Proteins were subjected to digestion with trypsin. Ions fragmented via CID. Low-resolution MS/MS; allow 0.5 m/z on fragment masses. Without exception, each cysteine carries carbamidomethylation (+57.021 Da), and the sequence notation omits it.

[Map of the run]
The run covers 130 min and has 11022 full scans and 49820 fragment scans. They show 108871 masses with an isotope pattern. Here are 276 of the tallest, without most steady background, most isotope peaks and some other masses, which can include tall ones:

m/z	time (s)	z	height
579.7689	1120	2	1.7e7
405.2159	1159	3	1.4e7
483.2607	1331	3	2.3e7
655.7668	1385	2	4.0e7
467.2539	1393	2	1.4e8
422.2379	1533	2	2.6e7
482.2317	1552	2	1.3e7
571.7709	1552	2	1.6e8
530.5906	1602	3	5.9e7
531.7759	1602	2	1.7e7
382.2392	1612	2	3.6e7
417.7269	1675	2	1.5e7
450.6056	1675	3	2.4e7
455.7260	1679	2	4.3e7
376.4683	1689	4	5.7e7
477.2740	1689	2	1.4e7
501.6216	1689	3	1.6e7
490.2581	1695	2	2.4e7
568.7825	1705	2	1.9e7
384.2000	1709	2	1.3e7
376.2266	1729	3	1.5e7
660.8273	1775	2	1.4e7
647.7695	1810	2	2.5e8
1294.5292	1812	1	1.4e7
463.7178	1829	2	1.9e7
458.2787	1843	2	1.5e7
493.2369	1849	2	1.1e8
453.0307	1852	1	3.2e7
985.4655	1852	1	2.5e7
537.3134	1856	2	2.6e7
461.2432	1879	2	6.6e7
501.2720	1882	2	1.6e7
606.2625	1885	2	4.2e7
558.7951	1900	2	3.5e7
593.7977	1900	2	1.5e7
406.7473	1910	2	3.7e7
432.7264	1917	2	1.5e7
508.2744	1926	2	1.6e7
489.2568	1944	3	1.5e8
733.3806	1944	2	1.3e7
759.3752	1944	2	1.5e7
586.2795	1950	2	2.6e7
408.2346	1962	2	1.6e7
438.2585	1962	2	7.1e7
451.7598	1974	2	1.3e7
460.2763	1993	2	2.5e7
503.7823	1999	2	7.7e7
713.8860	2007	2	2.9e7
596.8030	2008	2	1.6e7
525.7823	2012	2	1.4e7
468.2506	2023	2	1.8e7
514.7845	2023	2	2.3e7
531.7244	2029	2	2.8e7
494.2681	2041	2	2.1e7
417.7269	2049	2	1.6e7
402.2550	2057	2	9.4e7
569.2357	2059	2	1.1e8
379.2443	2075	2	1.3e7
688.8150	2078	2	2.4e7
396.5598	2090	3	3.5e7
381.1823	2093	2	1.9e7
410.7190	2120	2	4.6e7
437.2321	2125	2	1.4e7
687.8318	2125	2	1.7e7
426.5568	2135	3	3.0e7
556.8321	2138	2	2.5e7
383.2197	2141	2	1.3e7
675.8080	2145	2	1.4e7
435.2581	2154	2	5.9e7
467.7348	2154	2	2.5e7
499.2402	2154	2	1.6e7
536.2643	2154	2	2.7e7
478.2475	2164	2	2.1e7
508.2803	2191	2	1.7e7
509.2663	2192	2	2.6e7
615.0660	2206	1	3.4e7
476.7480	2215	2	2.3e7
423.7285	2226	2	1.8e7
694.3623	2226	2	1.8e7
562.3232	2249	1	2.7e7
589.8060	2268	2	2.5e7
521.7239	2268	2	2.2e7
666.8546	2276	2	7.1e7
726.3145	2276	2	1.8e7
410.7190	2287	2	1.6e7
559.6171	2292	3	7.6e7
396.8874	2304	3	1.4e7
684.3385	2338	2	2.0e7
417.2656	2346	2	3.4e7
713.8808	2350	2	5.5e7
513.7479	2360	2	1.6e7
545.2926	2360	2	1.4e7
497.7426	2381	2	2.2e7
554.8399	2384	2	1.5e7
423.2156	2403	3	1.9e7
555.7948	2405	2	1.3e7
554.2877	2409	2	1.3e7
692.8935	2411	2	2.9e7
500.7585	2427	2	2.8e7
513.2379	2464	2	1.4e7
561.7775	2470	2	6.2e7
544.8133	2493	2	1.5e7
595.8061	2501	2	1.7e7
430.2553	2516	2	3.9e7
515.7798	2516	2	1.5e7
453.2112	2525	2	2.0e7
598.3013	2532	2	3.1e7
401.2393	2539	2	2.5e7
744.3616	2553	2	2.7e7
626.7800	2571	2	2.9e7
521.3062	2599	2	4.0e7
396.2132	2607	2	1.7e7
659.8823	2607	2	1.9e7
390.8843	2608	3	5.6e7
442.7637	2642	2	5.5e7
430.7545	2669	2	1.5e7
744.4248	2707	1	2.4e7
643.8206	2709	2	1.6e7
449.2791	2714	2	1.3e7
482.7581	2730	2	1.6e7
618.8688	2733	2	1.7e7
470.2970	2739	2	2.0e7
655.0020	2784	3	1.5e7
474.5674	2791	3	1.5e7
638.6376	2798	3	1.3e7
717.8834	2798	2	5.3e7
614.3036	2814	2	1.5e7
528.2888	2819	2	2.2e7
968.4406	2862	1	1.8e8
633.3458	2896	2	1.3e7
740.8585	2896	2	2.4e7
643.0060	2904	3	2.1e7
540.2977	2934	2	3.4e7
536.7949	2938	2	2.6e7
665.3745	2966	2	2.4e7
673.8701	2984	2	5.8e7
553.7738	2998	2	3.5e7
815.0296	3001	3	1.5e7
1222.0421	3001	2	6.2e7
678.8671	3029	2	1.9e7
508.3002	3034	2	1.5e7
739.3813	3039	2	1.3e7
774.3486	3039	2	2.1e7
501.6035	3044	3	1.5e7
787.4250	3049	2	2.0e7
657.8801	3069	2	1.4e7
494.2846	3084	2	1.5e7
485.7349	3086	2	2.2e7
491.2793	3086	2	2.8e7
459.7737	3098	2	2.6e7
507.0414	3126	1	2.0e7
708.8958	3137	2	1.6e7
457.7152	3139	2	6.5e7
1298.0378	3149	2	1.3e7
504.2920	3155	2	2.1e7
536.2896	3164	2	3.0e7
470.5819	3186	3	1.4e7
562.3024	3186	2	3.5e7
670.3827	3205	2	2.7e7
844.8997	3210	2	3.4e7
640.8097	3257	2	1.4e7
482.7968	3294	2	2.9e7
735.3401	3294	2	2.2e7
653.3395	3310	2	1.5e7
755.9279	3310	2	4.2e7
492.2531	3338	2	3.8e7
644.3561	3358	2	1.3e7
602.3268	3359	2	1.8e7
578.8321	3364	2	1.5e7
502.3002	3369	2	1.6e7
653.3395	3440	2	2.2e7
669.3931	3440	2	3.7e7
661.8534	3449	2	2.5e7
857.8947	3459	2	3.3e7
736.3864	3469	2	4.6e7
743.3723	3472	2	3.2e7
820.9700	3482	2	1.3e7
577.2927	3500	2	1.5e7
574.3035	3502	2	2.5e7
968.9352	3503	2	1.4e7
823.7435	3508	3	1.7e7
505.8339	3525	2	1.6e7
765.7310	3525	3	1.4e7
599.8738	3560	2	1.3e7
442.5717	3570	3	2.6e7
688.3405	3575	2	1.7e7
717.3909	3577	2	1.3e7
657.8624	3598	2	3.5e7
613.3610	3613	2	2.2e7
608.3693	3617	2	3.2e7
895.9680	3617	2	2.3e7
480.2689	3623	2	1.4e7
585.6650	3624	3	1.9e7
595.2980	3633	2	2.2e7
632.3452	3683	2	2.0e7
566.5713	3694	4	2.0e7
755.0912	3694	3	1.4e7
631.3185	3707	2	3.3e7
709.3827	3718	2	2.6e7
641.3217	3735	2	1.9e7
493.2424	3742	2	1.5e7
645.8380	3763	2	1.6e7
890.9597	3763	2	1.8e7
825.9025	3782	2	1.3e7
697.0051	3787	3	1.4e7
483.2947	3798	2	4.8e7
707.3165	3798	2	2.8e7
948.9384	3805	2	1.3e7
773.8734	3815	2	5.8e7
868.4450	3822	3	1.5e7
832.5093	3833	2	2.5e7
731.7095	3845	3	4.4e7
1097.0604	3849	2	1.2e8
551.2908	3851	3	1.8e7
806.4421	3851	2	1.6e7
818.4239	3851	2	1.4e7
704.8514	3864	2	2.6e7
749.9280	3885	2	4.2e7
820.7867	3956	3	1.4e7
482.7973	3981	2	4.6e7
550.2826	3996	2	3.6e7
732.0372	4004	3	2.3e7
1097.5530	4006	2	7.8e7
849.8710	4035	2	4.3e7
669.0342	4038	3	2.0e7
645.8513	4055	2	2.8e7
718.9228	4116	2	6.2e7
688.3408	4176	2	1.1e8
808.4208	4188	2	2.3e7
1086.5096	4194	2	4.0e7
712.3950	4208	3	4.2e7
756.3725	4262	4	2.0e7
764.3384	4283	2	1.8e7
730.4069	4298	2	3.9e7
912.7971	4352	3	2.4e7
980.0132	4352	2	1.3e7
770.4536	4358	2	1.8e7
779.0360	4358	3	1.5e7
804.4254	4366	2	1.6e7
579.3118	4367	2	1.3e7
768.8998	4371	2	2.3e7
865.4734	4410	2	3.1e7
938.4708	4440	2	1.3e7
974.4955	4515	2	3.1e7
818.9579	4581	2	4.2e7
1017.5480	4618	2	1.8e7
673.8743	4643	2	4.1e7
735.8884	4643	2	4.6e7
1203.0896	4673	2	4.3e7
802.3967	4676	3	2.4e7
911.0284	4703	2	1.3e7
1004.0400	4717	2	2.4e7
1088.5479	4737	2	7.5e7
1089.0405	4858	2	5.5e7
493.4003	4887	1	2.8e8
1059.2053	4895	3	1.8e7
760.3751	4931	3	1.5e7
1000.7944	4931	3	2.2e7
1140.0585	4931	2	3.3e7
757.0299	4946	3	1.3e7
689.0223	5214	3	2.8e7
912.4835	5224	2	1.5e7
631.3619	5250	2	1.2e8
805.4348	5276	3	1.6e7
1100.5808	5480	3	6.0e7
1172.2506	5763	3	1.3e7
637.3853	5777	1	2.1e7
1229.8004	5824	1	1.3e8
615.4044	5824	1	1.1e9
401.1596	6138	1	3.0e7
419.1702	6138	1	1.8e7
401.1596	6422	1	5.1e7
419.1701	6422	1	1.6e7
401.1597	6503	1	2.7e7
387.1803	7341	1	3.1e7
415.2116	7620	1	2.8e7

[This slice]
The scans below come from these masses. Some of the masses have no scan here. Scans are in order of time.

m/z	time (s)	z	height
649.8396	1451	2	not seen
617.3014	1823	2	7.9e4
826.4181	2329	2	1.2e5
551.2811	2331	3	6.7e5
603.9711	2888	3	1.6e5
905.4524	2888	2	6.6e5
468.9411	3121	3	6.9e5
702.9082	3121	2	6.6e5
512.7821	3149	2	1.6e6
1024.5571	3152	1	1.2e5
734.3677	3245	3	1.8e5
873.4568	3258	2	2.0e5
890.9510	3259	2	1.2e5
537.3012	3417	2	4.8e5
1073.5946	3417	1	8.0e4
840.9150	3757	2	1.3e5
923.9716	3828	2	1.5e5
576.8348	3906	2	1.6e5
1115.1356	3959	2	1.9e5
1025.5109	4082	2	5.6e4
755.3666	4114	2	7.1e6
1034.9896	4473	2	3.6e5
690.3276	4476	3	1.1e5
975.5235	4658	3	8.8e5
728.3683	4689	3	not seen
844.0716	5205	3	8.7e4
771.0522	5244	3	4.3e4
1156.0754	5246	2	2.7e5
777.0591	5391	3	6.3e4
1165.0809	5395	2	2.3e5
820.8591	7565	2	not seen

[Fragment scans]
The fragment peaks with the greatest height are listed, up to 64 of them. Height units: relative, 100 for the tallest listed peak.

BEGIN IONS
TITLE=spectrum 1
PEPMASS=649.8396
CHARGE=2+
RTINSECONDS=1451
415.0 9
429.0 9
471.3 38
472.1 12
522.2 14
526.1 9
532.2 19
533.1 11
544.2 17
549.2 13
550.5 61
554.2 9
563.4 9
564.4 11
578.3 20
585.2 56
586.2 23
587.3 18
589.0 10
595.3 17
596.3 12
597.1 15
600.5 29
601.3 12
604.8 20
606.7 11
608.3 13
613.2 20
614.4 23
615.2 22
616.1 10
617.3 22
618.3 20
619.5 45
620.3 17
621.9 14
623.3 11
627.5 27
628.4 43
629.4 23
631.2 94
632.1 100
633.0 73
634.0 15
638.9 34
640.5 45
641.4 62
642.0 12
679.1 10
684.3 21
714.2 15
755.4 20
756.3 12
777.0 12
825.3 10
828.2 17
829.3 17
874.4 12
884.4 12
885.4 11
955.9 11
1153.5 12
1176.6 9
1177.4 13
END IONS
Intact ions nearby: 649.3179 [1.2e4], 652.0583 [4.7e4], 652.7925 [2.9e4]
Suggested sequence: SGGAAAEAVNPQVK
Assignment confidence: confident
Identified fragments: {"b6": 415.0, "y4": 471.3, "y4 M+1": 472.1, "b7": 544.2, "y11²⁺": 549.2, "y5": 585.2, "y5 M+1": 586.2, "precursor-H2O²⁺": 640.5, "y6": 684.3, "y7": 755.4, "y7 M+1": 756.3, "y8": 884.4}

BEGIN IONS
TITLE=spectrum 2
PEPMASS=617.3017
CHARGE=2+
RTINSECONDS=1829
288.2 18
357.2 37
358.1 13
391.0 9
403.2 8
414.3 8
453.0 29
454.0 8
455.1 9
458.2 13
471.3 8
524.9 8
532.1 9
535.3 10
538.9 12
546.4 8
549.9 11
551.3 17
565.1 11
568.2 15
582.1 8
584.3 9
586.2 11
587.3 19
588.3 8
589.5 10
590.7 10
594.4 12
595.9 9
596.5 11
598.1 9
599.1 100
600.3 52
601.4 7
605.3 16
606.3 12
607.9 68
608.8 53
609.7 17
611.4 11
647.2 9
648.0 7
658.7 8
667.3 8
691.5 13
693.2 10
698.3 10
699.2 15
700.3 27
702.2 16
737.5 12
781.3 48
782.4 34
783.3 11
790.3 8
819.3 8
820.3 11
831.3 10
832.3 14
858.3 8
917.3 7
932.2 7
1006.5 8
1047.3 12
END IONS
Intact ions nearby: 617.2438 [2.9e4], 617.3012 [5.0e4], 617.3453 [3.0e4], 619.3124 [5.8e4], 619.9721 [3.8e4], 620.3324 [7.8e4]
Suggested sequence: VSDTEDEGIIR
Assignment confidence: confident
Identified fragments: {"y2": 288.2, "b4": 403.2, "y4": 458.2, "b5": 532.1, "y5": 587.3, "y5 M+1": 588.3, "precursor-H2O²⁺": 607.9, "b6": 647.2, "y6": 702.2, "y7": 831.3, "y8": 932.2, "y9": 1047.3}

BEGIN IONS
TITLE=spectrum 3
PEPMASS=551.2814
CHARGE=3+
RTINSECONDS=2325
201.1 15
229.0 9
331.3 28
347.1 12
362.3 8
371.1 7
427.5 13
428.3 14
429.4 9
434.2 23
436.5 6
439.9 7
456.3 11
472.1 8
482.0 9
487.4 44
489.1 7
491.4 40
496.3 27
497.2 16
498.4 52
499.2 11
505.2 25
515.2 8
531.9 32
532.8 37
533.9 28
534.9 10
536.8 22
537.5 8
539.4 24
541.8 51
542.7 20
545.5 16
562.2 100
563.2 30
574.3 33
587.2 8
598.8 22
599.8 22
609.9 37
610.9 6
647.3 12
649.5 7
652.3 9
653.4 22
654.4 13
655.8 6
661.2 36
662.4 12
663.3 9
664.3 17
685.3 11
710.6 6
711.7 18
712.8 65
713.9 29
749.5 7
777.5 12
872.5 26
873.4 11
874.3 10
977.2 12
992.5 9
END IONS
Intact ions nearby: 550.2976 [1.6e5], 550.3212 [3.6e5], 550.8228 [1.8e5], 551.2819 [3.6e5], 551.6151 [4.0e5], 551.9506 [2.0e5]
Suggested sequence: EKGGYEITIVGASDGR
Assignment confidence: confident
Identified fragments: {"y7²⁺": 331.3, "y3": 347.1, "y4": 434.2, "b8²⁺": 439.9, "b9-H2O²⁺": 487.4, "b9²⁺": 496.3, "y5": 505.2, "b10-H2O²⁺": 536.8, "y6": 562.2, "y6 M+1": 563.2, "b11²⁺": 574.3, "b12²⁺": 609.9, "b13²⁺": 653.4, "y7": 661.2, "b6": 664.3, "b14²⁺": 710.6, "b7": 777.5}

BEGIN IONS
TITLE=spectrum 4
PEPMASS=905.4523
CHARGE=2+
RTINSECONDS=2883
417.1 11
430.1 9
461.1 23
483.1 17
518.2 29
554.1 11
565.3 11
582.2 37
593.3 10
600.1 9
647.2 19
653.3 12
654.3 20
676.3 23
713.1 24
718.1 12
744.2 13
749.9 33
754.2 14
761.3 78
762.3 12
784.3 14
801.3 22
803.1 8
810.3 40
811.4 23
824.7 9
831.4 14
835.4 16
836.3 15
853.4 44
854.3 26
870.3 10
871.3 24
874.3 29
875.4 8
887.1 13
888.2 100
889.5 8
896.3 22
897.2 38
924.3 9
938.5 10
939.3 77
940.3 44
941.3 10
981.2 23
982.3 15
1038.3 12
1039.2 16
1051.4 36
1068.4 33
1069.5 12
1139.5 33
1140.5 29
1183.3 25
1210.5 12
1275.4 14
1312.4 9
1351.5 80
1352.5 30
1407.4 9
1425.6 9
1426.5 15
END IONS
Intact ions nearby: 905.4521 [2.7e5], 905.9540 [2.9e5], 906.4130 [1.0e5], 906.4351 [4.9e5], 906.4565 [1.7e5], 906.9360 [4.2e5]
Suggested sequence: GITINTATVEYETQNR
Assignment confidence: confident
Identified fragments: {"y3": 417.1, "y4": 518.2, "b6-H2O": 582.2, "y5": 647.2, "b7-H2O": 653.3, "b7-NH3": 654.3, "b8-H2O": 754.2, "y6": 810.3, "y6 M+1": 811.4, "b9-H2O": 853.4, "b9": 871.3, "precursor-H2O²⁺": 896.3, "precursor-NH3²⁺": 897.2, "y7": 939.3, "y7 M+1": 940.3, "y8": 1038.3, "y9": 1139.5, "y9 M+1": 1140.5, "y10": 1210.5, "b12-NH3": 1275.4, "y12": 1425.6}

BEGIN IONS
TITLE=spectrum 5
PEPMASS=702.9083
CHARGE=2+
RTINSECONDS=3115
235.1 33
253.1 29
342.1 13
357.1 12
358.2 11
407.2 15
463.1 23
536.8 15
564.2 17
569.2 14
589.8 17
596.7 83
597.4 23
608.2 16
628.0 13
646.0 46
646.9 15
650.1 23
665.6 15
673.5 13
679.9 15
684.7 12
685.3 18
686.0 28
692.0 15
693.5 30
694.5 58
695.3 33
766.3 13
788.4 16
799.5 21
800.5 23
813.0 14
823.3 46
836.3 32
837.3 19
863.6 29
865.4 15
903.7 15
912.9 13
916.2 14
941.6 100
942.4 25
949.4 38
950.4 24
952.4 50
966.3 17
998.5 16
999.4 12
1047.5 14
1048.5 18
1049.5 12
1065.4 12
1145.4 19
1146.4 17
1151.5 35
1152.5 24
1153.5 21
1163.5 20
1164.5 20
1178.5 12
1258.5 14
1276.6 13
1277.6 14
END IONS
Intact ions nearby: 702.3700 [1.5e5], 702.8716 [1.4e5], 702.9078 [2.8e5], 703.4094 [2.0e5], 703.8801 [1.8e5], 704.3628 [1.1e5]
Suggested sequence: KLDVLSNEVFIK
Assignment confidence: confident
Identified fragments: {"b3": 357.1, "y3": 407.2, "b5": 569.2, "y7": 836.3, "y7 M+1": 837.3, "y8": 949.4, "y8 M+1": 950.4, "b9": 998.5, "b9 M+1": 999.4, "y9": 1048.5, "y9 M+1": 1049.5, "b10": 1145.4, "b10 M+1": 1146.4, "y10": 1163.5, "b11": 1258.5, "y11": 1276.6}

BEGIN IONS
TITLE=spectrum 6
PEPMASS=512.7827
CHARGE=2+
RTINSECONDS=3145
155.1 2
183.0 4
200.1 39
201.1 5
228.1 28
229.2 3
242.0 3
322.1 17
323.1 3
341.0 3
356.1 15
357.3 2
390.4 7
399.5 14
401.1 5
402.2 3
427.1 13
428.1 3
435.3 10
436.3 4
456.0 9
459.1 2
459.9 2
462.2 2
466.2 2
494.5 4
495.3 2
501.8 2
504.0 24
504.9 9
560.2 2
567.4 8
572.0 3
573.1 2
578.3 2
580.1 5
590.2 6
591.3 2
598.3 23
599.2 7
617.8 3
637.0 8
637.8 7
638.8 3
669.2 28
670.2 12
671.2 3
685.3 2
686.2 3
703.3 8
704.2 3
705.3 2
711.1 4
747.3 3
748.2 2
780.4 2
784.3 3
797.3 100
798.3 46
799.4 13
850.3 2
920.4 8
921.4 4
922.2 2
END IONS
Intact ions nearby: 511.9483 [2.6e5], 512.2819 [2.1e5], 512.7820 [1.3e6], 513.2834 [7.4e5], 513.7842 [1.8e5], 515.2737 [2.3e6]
Suggested sequence: NIQAYLFR
Assignment confidence: confident
Identified fragments: {"a2": 200.1, "b2": 228.1, "y2": 322.1, "b3": 356.1, "b3 M+1": 357.3, "y6²⁺": 399.5, "b4": 427.1, "b4 M+1": 428.1, "y3": 435.3, "y3 M+1": 436.3, "y7²⁺": 456.0, "precursor-H2O²⁺": 504.0, "b5": 590.2, "b5 M+1": 591.3, "y4": 598.3, "y4 M+1": 599.2, "y5": 669.2, "y5 M+1": 670.2, "b6-H2O": 685.3, "b6-NH3": 686.2, "b6": 703.3, "b6 M+1": 704.2, "y6": 797.3, "y6 M+1": 798.3, "b7": 850.3}

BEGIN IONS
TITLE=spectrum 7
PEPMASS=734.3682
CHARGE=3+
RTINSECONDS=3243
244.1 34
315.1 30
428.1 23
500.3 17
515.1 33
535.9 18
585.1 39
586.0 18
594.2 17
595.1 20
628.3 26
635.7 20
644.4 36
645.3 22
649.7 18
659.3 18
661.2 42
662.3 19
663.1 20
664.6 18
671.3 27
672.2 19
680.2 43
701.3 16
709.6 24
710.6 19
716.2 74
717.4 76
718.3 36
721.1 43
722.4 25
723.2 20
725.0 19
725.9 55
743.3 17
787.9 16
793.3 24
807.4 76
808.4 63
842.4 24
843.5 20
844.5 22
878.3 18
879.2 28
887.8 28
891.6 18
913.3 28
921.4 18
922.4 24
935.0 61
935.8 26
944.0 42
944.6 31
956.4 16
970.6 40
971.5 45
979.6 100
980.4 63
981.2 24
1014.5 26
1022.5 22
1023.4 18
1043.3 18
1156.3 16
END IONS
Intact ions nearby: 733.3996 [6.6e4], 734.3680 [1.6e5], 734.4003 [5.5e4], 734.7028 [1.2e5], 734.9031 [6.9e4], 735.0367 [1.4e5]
Suggested sequence: SHGPYVCGETVTAVDLSLAPK
Assignment confidence: confident
Identified fragments: {"y2": 244.1, "y3": 315.1, "y4": 428.1, "y5": 515.1, "b11²⁺": 594.2, "y6": 628.3, "b12-H2O²⁺": 635.7, "b13-H2O²⁺": 671.3, "b13²⁺": 680.2, "y14²⁺": 701.3, "y7": 743.3, "y8": 842.4, "b17-H2O²⁺": 878.3, "b17²⁺": 887.8, "y9": 913.3, "b18-H2O²⁺": 935.0, "b18²⁺": 944.0, "b19²⁺": 979.6, "y10": 1014.5}

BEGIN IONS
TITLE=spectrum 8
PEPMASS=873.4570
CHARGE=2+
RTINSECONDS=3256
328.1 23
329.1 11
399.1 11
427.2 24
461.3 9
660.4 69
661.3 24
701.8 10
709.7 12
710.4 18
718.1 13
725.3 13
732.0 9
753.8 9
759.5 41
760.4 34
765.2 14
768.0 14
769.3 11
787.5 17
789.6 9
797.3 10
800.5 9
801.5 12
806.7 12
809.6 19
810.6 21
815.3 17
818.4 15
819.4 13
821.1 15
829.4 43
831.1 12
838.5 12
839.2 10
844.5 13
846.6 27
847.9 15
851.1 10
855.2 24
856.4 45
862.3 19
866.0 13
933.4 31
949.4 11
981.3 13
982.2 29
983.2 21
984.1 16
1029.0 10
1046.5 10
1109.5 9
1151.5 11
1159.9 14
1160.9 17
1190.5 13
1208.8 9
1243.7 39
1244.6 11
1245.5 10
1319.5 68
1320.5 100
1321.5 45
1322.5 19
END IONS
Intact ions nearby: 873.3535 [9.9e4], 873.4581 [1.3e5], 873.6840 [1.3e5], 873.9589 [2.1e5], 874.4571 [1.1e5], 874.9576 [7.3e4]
Suggested sequence: VEVVPIQYSNEALER
Assignment confidence: probable
Identified fragments: {"b3": 328.1, "y3-H2O or a4": 399.1, "b4": 427.2, "y11²⁺": 660.4, "y13²⁺": 759.5, "y7": 818.4, "y8": 981.3, "y9": 1109.5, "y11": 1319.5}

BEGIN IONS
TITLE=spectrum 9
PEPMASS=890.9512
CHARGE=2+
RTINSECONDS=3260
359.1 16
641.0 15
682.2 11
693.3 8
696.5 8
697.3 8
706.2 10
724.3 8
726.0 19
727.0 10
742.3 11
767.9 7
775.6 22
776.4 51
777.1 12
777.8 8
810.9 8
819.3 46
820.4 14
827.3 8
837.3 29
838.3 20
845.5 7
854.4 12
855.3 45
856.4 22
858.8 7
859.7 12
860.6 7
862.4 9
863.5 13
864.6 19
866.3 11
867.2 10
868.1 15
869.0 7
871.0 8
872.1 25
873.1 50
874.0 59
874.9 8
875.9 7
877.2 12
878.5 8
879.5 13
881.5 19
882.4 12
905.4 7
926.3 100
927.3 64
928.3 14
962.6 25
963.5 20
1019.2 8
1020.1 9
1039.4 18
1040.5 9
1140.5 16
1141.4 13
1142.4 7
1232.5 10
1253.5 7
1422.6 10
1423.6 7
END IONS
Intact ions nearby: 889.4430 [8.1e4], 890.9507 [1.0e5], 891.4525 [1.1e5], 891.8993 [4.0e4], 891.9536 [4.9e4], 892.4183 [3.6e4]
Suggested sequence: ETPAELTLPN(deam)NIQPDK
Assignment confidence: unlikely
Close rivals: ETPAELTLPNN(deam)IQPDK - unlikely; ETPAELTLPNNIQ(deam)PDK - unlikely
Positional isomers that this scan does not fully resolve.
Identified fragments for the leading candidate: {"y3": 359.1, "y6-NH3": 697.3, "b7-H2O": 724.3, "b7": 742.3, "a8": 827.3, "b8-H2O": 837.3, "b8": 855.3, "b8 M+1": 856.4, "y8": 926.3, "y8 M+1": 927.3, "y9": 1039.4, "y9 M+1": 1040.5, "y10": 1140.5, "y10 M+1": 1141.4, "y11": 1253.5, "b13": 1422.6, "b13 M+1": 1423.6}

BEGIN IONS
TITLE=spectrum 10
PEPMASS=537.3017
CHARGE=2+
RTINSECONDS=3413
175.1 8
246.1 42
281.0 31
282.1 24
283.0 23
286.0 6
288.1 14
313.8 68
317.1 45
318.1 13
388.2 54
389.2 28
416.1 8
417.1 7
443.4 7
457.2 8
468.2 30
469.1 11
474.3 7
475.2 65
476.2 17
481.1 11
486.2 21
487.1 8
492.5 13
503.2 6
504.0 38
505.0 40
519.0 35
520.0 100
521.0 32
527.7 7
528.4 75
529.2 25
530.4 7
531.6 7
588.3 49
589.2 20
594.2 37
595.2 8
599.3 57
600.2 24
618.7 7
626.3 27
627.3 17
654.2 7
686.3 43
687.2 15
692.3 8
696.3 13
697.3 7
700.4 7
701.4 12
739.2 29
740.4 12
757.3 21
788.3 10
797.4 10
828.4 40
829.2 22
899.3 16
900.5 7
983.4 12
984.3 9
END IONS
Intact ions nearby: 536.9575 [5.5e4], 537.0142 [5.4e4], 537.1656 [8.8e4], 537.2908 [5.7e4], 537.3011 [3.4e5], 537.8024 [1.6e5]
Suggested sequence: (ac)-ATASLLSAAAR
Assignment confidence: confident
Identified fragments: {"y1": 175.1, "y2": 246.1, "b3": 286.0, "y3": 317.1, "y4": 388.2, "y5-H2O": 457.2, "b5-H2O": 468.2, "b5-H2O M+1": 469.1, "y5": 475.2, "y5 M+1": 476.2, "b5": 486.2, "b5 M+1": 487.1, "precursor-H2O²⁺": 528.4, "y6": 588.3, "y6 M+1": 589.2, "b6": 599.3, "b6 M+1": 600.2, "b7": 686.3, "b7 M+1": 687.2, "y7": 701.4, "b8": 757.3, "y8": 788.3, "b9": 828.4, "b9 M+1": 829.2, "b10": 899.3, "b10 M+1": 900.5}

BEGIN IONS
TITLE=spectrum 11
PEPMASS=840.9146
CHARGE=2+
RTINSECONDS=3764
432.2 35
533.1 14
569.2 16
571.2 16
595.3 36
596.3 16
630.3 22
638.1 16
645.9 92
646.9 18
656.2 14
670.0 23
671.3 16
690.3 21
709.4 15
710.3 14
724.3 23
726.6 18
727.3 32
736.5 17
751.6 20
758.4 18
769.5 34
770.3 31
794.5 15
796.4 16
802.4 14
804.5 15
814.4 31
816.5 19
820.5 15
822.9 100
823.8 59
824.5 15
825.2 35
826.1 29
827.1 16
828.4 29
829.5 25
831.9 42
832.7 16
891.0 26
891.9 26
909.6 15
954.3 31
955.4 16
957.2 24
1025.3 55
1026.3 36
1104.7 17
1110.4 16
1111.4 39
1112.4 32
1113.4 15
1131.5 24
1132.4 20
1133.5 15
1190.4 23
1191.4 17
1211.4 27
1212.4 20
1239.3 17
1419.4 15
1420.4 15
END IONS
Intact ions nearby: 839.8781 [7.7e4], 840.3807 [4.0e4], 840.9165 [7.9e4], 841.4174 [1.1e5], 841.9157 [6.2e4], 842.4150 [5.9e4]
Suggested sequence: EVIQWAETEYGLSR
Assignment confidence: confident
Identified fragments: {"y4": 432.2, "y5": 595.3, "y5 M+1": 596.3, "b5-H2O": 638.1, "b5": 656.2, "y6": 724.3, "b6": 727.3, "y7": 825.2, "precursor-H2O²⁺": 831.9, "y8": 954.3, "y8 M+1": 955.4, "b8": 957.2, "y9": 1025.3, "y9 M+1": 1026.3, "y10": 1211.4, "y10 M+1": 1212.4, "b12": 1419.4, "b12 M+1": 1420.4}

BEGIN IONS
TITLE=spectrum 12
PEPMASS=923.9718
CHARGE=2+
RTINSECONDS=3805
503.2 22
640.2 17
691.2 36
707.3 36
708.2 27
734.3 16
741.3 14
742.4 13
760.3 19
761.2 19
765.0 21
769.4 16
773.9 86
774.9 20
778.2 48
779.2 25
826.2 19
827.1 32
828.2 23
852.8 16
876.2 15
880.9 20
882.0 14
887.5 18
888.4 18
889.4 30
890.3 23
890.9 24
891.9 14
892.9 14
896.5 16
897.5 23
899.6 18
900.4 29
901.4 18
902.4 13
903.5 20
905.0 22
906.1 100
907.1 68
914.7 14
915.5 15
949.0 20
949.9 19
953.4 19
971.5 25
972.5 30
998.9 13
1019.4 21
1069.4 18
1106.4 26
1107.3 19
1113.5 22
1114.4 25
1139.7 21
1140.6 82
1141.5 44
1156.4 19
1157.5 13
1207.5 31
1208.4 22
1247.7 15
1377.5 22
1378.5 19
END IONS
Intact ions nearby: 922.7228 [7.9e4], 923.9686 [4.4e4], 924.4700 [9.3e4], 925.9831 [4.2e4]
Suggested sequence: GLEAVGLTSLQSGMDNVR
Assignment confidence: likely
Close rivals: GLAEVGLTSLQSGMDNVR - unlikely
Another sequence also explains some of the peaks.
Identified fragments for the leading candidate: {"y4": 503.2, "b7": 640.2, "y6": 691.2, "b8": 741.3, "y7-NH3": 761.2, "y7": 778.2, "y7 M+1": 779.2, "y8": 906.1, "y8 M+1": 907.1, "precursor-H2O²⁺": 914.7, "y9": 1019.4, "b11": 1069.4, "y10": 1106.4, "y10 M+1": 1107.3, "b12": 1156.4, "b12 M+1": 1157.5, "y11": 1207.5, "y11 M+1": 1208.4, "y13": 1377.5, "y13 M+1": 1378.5}

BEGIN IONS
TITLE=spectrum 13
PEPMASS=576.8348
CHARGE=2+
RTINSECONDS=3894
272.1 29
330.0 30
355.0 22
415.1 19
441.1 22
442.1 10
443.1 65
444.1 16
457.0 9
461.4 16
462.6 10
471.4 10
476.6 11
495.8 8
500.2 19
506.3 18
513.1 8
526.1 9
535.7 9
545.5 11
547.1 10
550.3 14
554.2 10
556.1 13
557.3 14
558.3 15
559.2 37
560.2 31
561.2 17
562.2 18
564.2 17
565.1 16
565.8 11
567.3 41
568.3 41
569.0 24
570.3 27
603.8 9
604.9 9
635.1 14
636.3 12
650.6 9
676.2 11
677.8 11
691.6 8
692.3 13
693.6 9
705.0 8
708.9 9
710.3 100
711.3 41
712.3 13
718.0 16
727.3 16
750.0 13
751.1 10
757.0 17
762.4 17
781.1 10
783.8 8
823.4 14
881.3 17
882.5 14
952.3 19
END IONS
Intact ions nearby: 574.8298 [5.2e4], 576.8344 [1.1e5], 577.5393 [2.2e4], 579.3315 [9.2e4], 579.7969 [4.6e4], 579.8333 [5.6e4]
Suggested sequence: SLEIPILDPR
Assignment confidence: confident
Identified fragments: {"y2": 272.1, "b3": 330.0, "a4": 415.1, "b4": 443.1, "b4 M+1": 444.1, "y4": 500.2, "y6": 710.3, "y6 M+1": 711.3, "y7": 823.4, "b8": 881.3, "y8": 952.3}

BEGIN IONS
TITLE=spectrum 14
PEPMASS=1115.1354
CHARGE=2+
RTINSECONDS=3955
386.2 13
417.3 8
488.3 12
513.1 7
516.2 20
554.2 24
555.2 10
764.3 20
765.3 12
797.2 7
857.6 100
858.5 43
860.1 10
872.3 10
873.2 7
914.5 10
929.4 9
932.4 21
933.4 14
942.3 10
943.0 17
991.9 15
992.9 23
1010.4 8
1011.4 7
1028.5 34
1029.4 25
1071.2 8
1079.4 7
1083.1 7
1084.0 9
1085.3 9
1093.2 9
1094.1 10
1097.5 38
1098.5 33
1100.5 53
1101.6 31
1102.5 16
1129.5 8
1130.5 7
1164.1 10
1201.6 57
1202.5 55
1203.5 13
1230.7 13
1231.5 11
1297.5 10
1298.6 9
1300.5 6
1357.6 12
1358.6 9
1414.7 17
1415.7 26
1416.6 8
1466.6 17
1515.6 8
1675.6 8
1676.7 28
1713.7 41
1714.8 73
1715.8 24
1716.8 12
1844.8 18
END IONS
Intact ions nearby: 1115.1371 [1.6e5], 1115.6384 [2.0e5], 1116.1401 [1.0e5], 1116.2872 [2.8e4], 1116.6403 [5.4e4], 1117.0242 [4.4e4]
Suggested sequence: VFVGLPTTGGVTPAPAPLPAPAKA
Assignment confidence: confident
Identified fragments: {"y4": 386.2, "a5": 488.3, "b5": 516.2, "y6": 554.2, "y6 M+1": 555.2, "y8": 764.3, "y8 M+1": 765.3, "b8-H2O": 797.2, "y19²⁺": 857.6, "b9": 872.3, "b9 M+1": 873.2, "y10-H2O or y20²⁺": 914.5, "b10": 929.4, "y10": 932.4, "y10 M+1": 933.4, "y22²⁺": 991.9, "b11-H2O": 1010.4, "b11": 1028.5, "b11 M+1": 1029.4, "y12": 1100.5, "y12 M+1": 1101.6, "b12": 1129.5, "b12 M+1": 1130.5, "y13": 1201.6, "b14": 1297.5, "b14 M+1": 1298.6, "y14": 1300.5, "y15": 1357.6, "y15 M+1": 1358.6, "y16": 1414.7, "y17": 1515.6, "y19": 1713.7}

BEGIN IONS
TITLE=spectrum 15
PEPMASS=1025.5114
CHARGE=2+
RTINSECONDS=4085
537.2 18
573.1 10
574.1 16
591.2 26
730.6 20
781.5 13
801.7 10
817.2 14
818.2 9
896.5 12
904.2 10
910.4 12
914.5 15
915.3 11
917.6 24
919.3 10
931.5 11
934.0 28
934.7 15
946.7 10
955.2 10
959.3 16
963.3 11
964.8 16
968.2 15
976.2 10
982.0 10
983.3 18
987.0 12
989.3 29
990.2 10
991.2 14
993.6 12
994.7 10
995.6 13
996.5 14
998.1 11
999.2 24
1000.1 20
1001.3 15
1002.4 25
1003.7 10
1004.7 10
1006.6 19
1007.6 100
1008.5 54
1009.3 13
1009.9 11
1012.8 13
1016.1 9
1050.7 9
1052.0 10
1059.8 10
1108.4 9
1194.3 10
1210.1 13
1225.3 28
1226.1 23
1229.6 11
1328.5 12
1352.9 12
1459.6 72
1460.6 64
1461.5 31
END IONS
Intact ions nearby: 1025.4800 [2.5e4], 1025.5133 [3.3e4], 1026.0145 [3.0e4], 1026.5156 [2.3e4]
Suggested sequence: TDNMEPGATQEILLLYNK
Assignment confidence: possible
Identified fragments: {"y4": 537.2, "b5-H2O": 573.1, "b5-NH3": 574.1, "b5": 591.2, "y13²⁺": 730.6, "y13": 1459.6, "y13 M+1": 1460.6}

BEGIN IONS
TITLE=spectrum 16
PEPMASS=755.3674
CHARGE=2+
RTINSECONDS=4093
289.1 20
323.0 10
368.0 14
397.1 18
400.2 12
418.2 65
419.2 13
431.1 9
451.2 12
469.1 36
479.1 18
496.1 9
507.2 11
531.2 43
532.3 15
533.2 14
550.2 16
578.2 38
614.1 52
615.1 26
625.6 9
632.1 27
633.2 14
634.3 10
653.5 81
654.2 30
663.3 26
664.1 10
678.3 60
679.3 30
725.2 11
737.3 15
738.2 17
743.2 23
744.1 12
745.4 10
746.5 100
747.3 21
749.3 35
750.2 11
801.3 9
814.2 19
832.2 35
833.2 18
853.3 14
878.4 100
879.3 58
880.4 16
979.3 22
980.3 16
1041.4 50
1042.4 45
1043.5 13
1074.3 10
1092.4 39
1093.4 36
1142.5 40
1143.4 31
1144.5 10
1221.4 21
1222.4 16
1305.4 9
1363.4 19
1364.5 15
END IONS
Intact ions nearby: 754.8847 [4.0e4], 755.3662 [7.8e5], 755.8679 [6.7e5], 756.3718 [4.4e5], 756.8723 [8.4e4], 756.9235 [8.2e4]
Suggested sequence: GFYTYEAFIEAAK
Assignment confidence: confident
Identified fragments: {"y3": 289.1, "b3": 368.0, "y4": 418.2, "y4 M+1": 419.2, "b4-H2O": 451.2, "b4": 469.1, "y5": 531.2, "y5 M+1": 532.3, "b5-H2O": 614.1, "b5-H2O M+1": 615.1, "b5": 632.1, "b5 M+1": 633.2, "y11²⁺": 653.5, "y6": 678.3, "y6 M+1": 679.3, "b6-H2O": 743.2, "b6-H2O M+1": 744.1, "precursor-H2O²⁺": 746.5, "y7": 749.3, "y7 M+1": 750.2, "b7-H2O": 814.2, "b7": 832.2, "b7 M+1": 833.2, "y8": 878.4, "y8 M+1": 879.3, "b8": 979.3, "b8 M+1": 980.3, "y9": 1041.4, "b9-H2O": 1074.3, "b9": 1092.4, "y10": 1142.5, "y10 M+1": 1143.4, "b10": 1221.4, "b10 M+1": 1222.4, "y11": 1305.4, "b12": 1363.4, "b12 M+1": 1364.5}

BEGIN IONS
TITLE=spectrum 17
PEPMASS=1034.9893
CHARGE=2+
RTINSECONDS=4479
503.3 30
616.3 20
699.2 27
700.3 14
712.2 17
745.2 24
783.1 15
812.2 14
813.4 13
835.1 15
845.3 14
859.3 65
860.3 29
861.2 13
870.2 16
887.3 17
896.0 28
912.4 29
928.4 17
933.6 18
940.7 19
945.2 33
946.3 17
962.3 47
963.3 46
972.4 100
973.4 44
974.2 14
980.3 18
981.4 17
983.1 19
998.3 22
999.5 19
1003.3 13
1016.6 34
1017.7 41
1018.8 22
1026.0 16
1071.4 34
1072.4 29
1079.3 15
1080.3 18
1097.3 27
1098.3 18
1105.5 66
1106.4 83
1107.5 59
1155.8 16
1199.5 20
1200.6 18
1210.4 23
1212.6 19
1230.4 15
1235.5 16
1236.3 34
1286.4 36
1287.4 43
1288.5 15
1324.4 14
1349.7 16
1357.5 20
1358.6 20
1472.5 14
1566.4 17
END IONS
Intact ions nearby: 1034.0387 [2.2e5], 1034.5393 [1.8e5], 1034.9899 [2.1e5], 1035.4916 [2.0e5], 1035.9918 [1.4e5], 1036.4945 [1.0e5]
Suggested sequence: MFGCTDASQVLNELQEVK
Assignment confidence: confident
Identified fragments: {"y4": 503.3, "y5": 616.3, "b6": 712.2, "y6": 745.2, "b7": 783.1, "y7": 859.3, "y7 M+1": 860.3, "b8": 870.2, "y16²⁺": 896.0, "y8": 972.4, "y8 M+1": 973.4, "b9-H2O": 980.3, "b9": 998.3, "precursor-H2O²⁺": 1026.0, "y9": 1071.4, "y9 M+1": 1072.4, "b10-H2O": 1079.3, "b10-NH3": 1080.3, "b10": 1097.3, "b10 M+1": 1098.3, "y10": 1199.5, "y10 M+1": 1200.6, "b11": 1210.4, "y11": 1286.4, "b12": 1324.4, "y12": 1357.5, "y12 M+1": 1358.6, "y13": 1472.5}

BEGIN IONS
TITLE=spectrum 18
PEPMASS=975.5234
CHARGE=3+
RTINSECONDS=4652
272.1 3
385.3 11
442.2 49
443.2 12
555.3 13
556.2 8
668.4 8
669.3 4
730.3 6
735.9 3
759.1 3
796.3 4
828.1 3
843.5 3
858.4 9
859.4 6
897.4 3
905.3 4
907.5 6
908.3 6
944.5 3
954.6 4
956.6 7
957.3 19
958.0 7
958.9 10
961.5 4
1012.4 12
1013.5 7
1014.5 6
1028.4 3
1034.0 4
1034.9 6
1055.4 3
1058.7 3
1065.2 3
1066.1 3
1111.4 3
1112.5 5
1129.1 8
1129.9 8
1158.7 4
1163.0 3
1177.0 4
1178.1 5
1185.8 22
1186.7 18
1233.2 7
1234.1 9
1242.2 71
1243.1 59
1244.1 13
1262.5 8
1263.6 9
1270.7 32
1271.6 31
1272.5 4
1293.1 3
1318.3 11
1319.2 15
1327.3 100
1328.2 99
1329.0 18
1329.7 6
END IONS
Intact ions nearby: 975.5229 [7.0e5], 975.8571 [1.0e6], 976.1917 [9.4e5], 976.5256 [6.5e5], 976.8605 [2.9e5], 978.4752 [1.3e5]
Suggested sequence: VIQFLEKPGGADLEGMQVDTQILGLPR
Assignment confidence: confident
Identified fragments: {"y2": 272.1, "y3": 385.3, "y4": 442.2, "y4 M+1": 443.2, "y5": 555.3, "y6": 668.4, "y6 M+1": 669.3, "b6": 730.3, "y7": 796.3, "b16²⁺": 843.5, "b7": 858.4, "b7 M+1": 859.4, "y8": 897.4, "b17²⁺": 907.5, "y18²⁺ or b18²⁺": 957.3, "y9 or b9": 1012.4, "y20²⁺": 1034.0, "a11": 1112.5, "b21²⁺": 1129.1, "b22²⁺": 1185.8, "b23²⁺": 1242.2, "b24²⁺": 1270.7, "b25-H2O²⁺": 1318.3, "b25²⁺": 1327.3}

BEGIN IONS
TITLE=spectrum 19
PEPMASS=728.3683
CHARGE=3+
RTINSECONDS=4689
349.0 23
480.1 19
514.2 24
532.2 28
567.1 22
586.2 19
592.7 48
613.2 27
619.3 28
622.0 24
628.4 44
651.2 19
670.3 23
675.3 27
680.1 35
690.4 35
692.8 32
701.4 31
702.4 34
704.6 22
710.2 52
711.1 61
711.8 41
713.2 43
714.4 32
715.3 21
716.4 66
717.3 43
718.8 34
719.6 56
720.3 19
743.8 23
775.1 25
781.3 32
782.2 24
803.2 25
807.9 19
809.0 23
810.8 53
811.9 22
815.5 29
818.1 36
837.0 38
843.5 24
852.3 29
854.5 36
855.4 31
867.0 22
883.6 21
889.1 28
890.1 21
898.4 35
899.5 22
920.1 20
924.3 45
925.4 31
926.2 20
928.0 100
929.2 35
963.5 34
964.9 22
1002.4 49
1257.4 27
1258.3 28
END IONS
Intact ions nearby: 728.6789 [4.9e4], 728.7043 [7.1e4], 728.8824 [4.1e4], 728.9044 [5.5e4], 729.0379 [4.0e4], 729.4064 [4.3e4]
Suggested sequence: GTVAFSAGLHGWAFTLSDFAK
Assignment confidence: confident
Identified fragments: {"y4": 480.1, "y5": 567.1, "b12²⁺": 592.7, "y11²⁺": 622.0, "b13²⁺": 628.4, "y6": 680.1, "y12²⁺": 690.4, "y14²⁺": 775.1, "y7": 781.3, "b16²⁺": 809.0, "y15²⁺": 810.8, "b17-H2O²⁺": 843.5, "b17²⁺": 852.3, "y16²⁺": 854.5, "y17²⁺": 928.0, "y18²⁺": 963.5}

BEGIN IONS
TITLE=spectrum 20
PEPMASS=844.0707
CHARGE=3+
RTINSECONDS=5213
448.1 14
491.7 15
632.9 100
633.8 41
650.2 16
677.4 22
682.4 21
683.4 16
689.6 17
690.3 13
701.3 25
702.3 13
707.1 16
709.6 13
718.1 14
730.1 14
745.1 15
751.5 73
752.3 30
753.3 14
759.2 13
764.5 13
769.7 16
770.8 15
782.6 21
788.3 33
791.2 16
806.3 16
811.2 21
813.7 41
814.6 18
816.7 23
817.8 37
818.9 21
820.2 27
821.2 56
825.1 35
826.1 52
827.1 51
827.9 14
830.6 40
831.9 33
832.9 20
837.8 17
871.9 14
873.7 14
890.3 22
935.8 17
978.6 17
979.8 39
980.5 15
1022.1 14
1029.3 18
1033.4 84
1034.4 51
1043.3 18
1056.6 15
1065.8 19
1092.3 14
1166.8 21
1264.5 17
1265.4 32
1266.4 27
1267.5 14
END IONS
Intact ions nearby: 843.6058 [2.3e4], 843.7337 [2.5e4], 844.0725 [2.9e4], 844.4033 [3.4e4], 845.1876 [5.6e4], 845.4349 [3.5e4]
Suggested sequence: QDAFTLDVFEVPQGSGSGFVWDK isolated at M+1
Assignment confidence: likely
Identified fragments: {"y12²⁺": 632.9, "y5-NH3": 677.4, "y6": 751.5, "y6 M+1": 752.3, "b15²⁺": 817.8, "b8 or b17²⁺": 890.3, "y12": 1264.5, "b11": 1265.4, "b11 M+1": 1266.4}

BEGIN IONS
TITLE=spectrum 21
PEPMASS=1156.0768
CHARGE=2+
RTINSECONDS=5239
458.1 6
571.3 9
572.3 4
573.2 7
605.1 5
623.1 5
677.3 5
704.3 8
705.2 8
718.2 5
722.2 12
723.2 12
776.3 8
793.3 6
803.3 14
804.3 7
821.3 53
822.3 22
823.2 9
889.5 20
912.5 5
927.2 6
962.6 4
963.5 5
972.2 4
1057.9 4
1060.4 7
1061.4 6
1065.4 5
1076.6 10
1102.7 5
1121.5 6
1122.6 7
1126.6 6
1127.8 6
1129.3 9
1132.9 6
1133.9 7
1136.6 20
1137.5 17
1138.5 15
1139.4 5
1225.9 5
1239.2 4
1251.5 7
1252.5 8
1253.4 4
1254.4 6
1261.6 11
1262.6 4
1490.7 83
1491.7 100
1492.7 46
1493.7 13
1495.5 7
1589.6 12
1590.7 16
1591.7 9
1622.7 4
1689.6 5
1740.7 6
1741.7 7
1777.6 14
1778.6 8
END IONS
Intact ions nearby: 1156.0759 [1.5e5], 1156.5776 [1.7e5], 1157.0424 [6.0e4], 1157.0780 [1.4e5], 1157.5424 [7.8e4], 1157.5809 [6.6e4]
Suggested sequence: SGAMEFVVPAADPSSFFPISVR
Assignment confidence: probable
Identified fragments: {"b5-H2O": 458.1, "y5": 571.3, "y5 M+1": 572.3, "b6-H2O": 605.1, "b6": 623.1, "b7-H2O": 704.3, "b7": 722.2, "a8": 793.3, "b8-H2O": 803.3, "b8": 821.3, "b8 M+1": 822.3, "b11": 1060.4, "y10": 1136.6, "y10 M+1": 1137.5, "y11": 1251.5, "b13-H2O": 1254.4, "y14": 1490.7, "y15": 1589.6, "b17": 1740.7, "b17 M+1": 1741.7}

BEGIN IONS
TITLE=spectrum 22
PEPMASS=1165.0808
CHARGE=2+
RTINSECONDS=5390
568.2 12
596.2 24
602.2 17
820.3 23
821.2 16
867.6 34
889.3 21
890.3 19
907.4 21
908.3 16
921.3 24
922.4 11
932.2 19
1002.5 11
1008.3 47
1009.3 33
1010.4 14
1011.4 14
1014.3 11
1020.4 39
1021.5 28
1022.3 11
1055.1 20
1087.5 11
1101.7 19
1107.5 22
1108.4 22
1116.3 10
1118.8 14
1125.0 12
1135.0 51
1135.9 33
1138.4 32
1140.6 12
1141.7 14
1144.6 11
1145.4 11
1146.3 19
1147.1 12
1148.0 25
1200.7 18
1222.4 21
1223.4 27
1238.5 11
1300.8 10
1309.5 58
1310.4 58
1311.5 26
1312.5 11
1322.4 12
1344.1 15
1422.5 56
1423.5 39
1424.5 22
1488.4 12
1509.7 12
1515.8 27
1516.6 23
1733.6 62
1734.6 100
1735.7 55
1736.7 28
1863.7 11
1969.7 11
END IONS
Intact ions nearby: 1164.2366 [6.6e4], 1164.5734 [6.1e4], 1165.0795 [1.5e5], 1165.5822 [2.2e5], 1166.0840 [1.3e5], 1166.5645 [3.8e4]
Suggested sequence: GYFVEPTIISDVSTSMQIWR
Assignment confidence: confident
Identified fragments: {"a5": 568.2, "b5": 596.2, "y4": 602.2, "y6": 820.3, "y15²⁺": 867.6, "b8-H2O": 889.3, "b8": 907.4, "y7": 921.3, "y7 M+1": 922.4, "b9-H2O": 1002.5, "y8": 1008.3, "y8 M+1": 1009.3, "b9": 1020.4, "b9 M+1": 1021.5, "y18²⁺": 1055.1, "y9 or b10": 1107.5, "y10": 1222.4, "y11": 1309.5, "y11 M+1": 1310.4, "y12": 1422.5, "y12 M+1": 1423.5, "b14": 1509.7, "y15": 1733.6}

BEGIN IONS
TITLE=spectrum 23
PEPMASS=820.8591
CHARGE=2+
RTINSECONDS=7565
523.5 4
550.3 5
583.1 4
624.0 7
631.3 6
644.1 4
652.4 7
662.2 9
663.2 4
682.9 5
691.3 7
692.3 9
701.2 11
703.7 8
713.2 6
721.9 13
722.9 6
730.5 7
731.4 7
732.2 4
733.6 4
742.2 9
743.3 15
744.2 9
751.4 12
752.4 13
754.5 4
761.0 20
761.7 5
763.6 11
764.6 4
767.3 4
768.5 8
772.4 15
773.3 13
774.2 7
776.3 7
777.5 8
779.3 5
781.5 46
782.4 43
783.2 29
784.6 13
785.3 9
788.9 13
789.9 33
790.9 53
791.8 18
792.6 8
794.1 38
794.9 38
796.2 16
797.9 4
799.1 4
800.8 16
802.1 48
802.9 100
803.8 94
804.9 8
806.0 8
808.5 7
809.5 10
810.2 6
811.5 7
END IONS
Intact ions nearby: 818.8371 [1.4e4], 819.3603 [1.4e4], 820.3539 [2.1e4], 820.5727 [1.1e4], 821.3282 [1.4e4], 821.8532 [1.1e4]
Suggested sequence: no confident match

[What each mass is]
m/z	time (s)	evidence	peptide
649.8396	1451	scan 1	SGGAAAEAVNPQVK
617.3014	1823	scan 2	VSDTEDEGIIR
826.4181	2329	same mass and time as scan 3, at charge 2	EKGGYEITIVGASDGR
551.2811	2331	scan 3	EKGGYEITIVGASDGR
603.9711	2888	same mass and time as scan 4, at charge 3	GITINTATVEYETQNR
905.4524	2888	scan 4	GITINTATVEYETQNR
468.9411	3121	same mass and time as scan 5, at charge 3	KLDVLSNEVFIK
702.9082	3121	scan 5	KLDVLSNEVFIK
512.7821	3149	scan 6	NIQAYLFR
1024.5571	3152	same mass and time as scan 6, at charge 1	NIQAYLFR
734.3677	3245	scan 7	SHGPYVCGETVTAVDLSLAPK
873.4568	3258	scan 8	VEVVPIQYSNEALER
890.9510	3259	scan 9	ETPAELTLPN(deam)NIQPDK (site uncertain)
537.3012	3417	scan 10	(ac)-ATASLLSAAAR
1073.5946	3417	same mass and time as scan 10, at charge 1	(ac)-ATASLLSAAAR
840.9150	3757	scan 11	EVIQWAETEYGLSR
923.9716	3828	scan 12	GLEAVGLTSLQSGMDNVR (uncertain)
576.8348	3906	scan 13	SLEIPILDPR
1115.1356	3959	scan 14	VFVGLPTTGGVTPAPAPLPAPAKA
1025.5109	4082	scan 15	TDNMEPGATQEILLLYNK (uncertain)
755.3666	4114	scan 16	GFYTYEAFIEAAK
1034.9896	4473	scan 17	MFGCTDASQVLNELQEVK
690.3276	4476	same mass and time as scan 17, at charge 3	MFGCTDASQVLNELQEVK
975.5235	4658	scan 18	VIQFLEKPGGADLEGMQVDTQILGLPR
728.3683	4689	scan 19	GTVAFSAGLHGWAFTLSDFAK
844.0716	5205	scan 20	QDAFTLDVFEVPQGSGSGFVWDK isolated at M+1 (uncertain)
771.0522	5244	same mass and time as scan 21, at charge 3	SGAMEFVVPAADPSSFFPISVR
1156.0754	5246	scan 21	SGAMEFVVPAADPSSFFPISVR
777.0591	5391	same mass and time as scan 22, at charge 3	GYFVEPTIISDVSTSMQIWR
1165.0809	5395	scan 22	GYFVEPTIISDVSTSMQIWR
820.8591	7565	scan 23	not assigned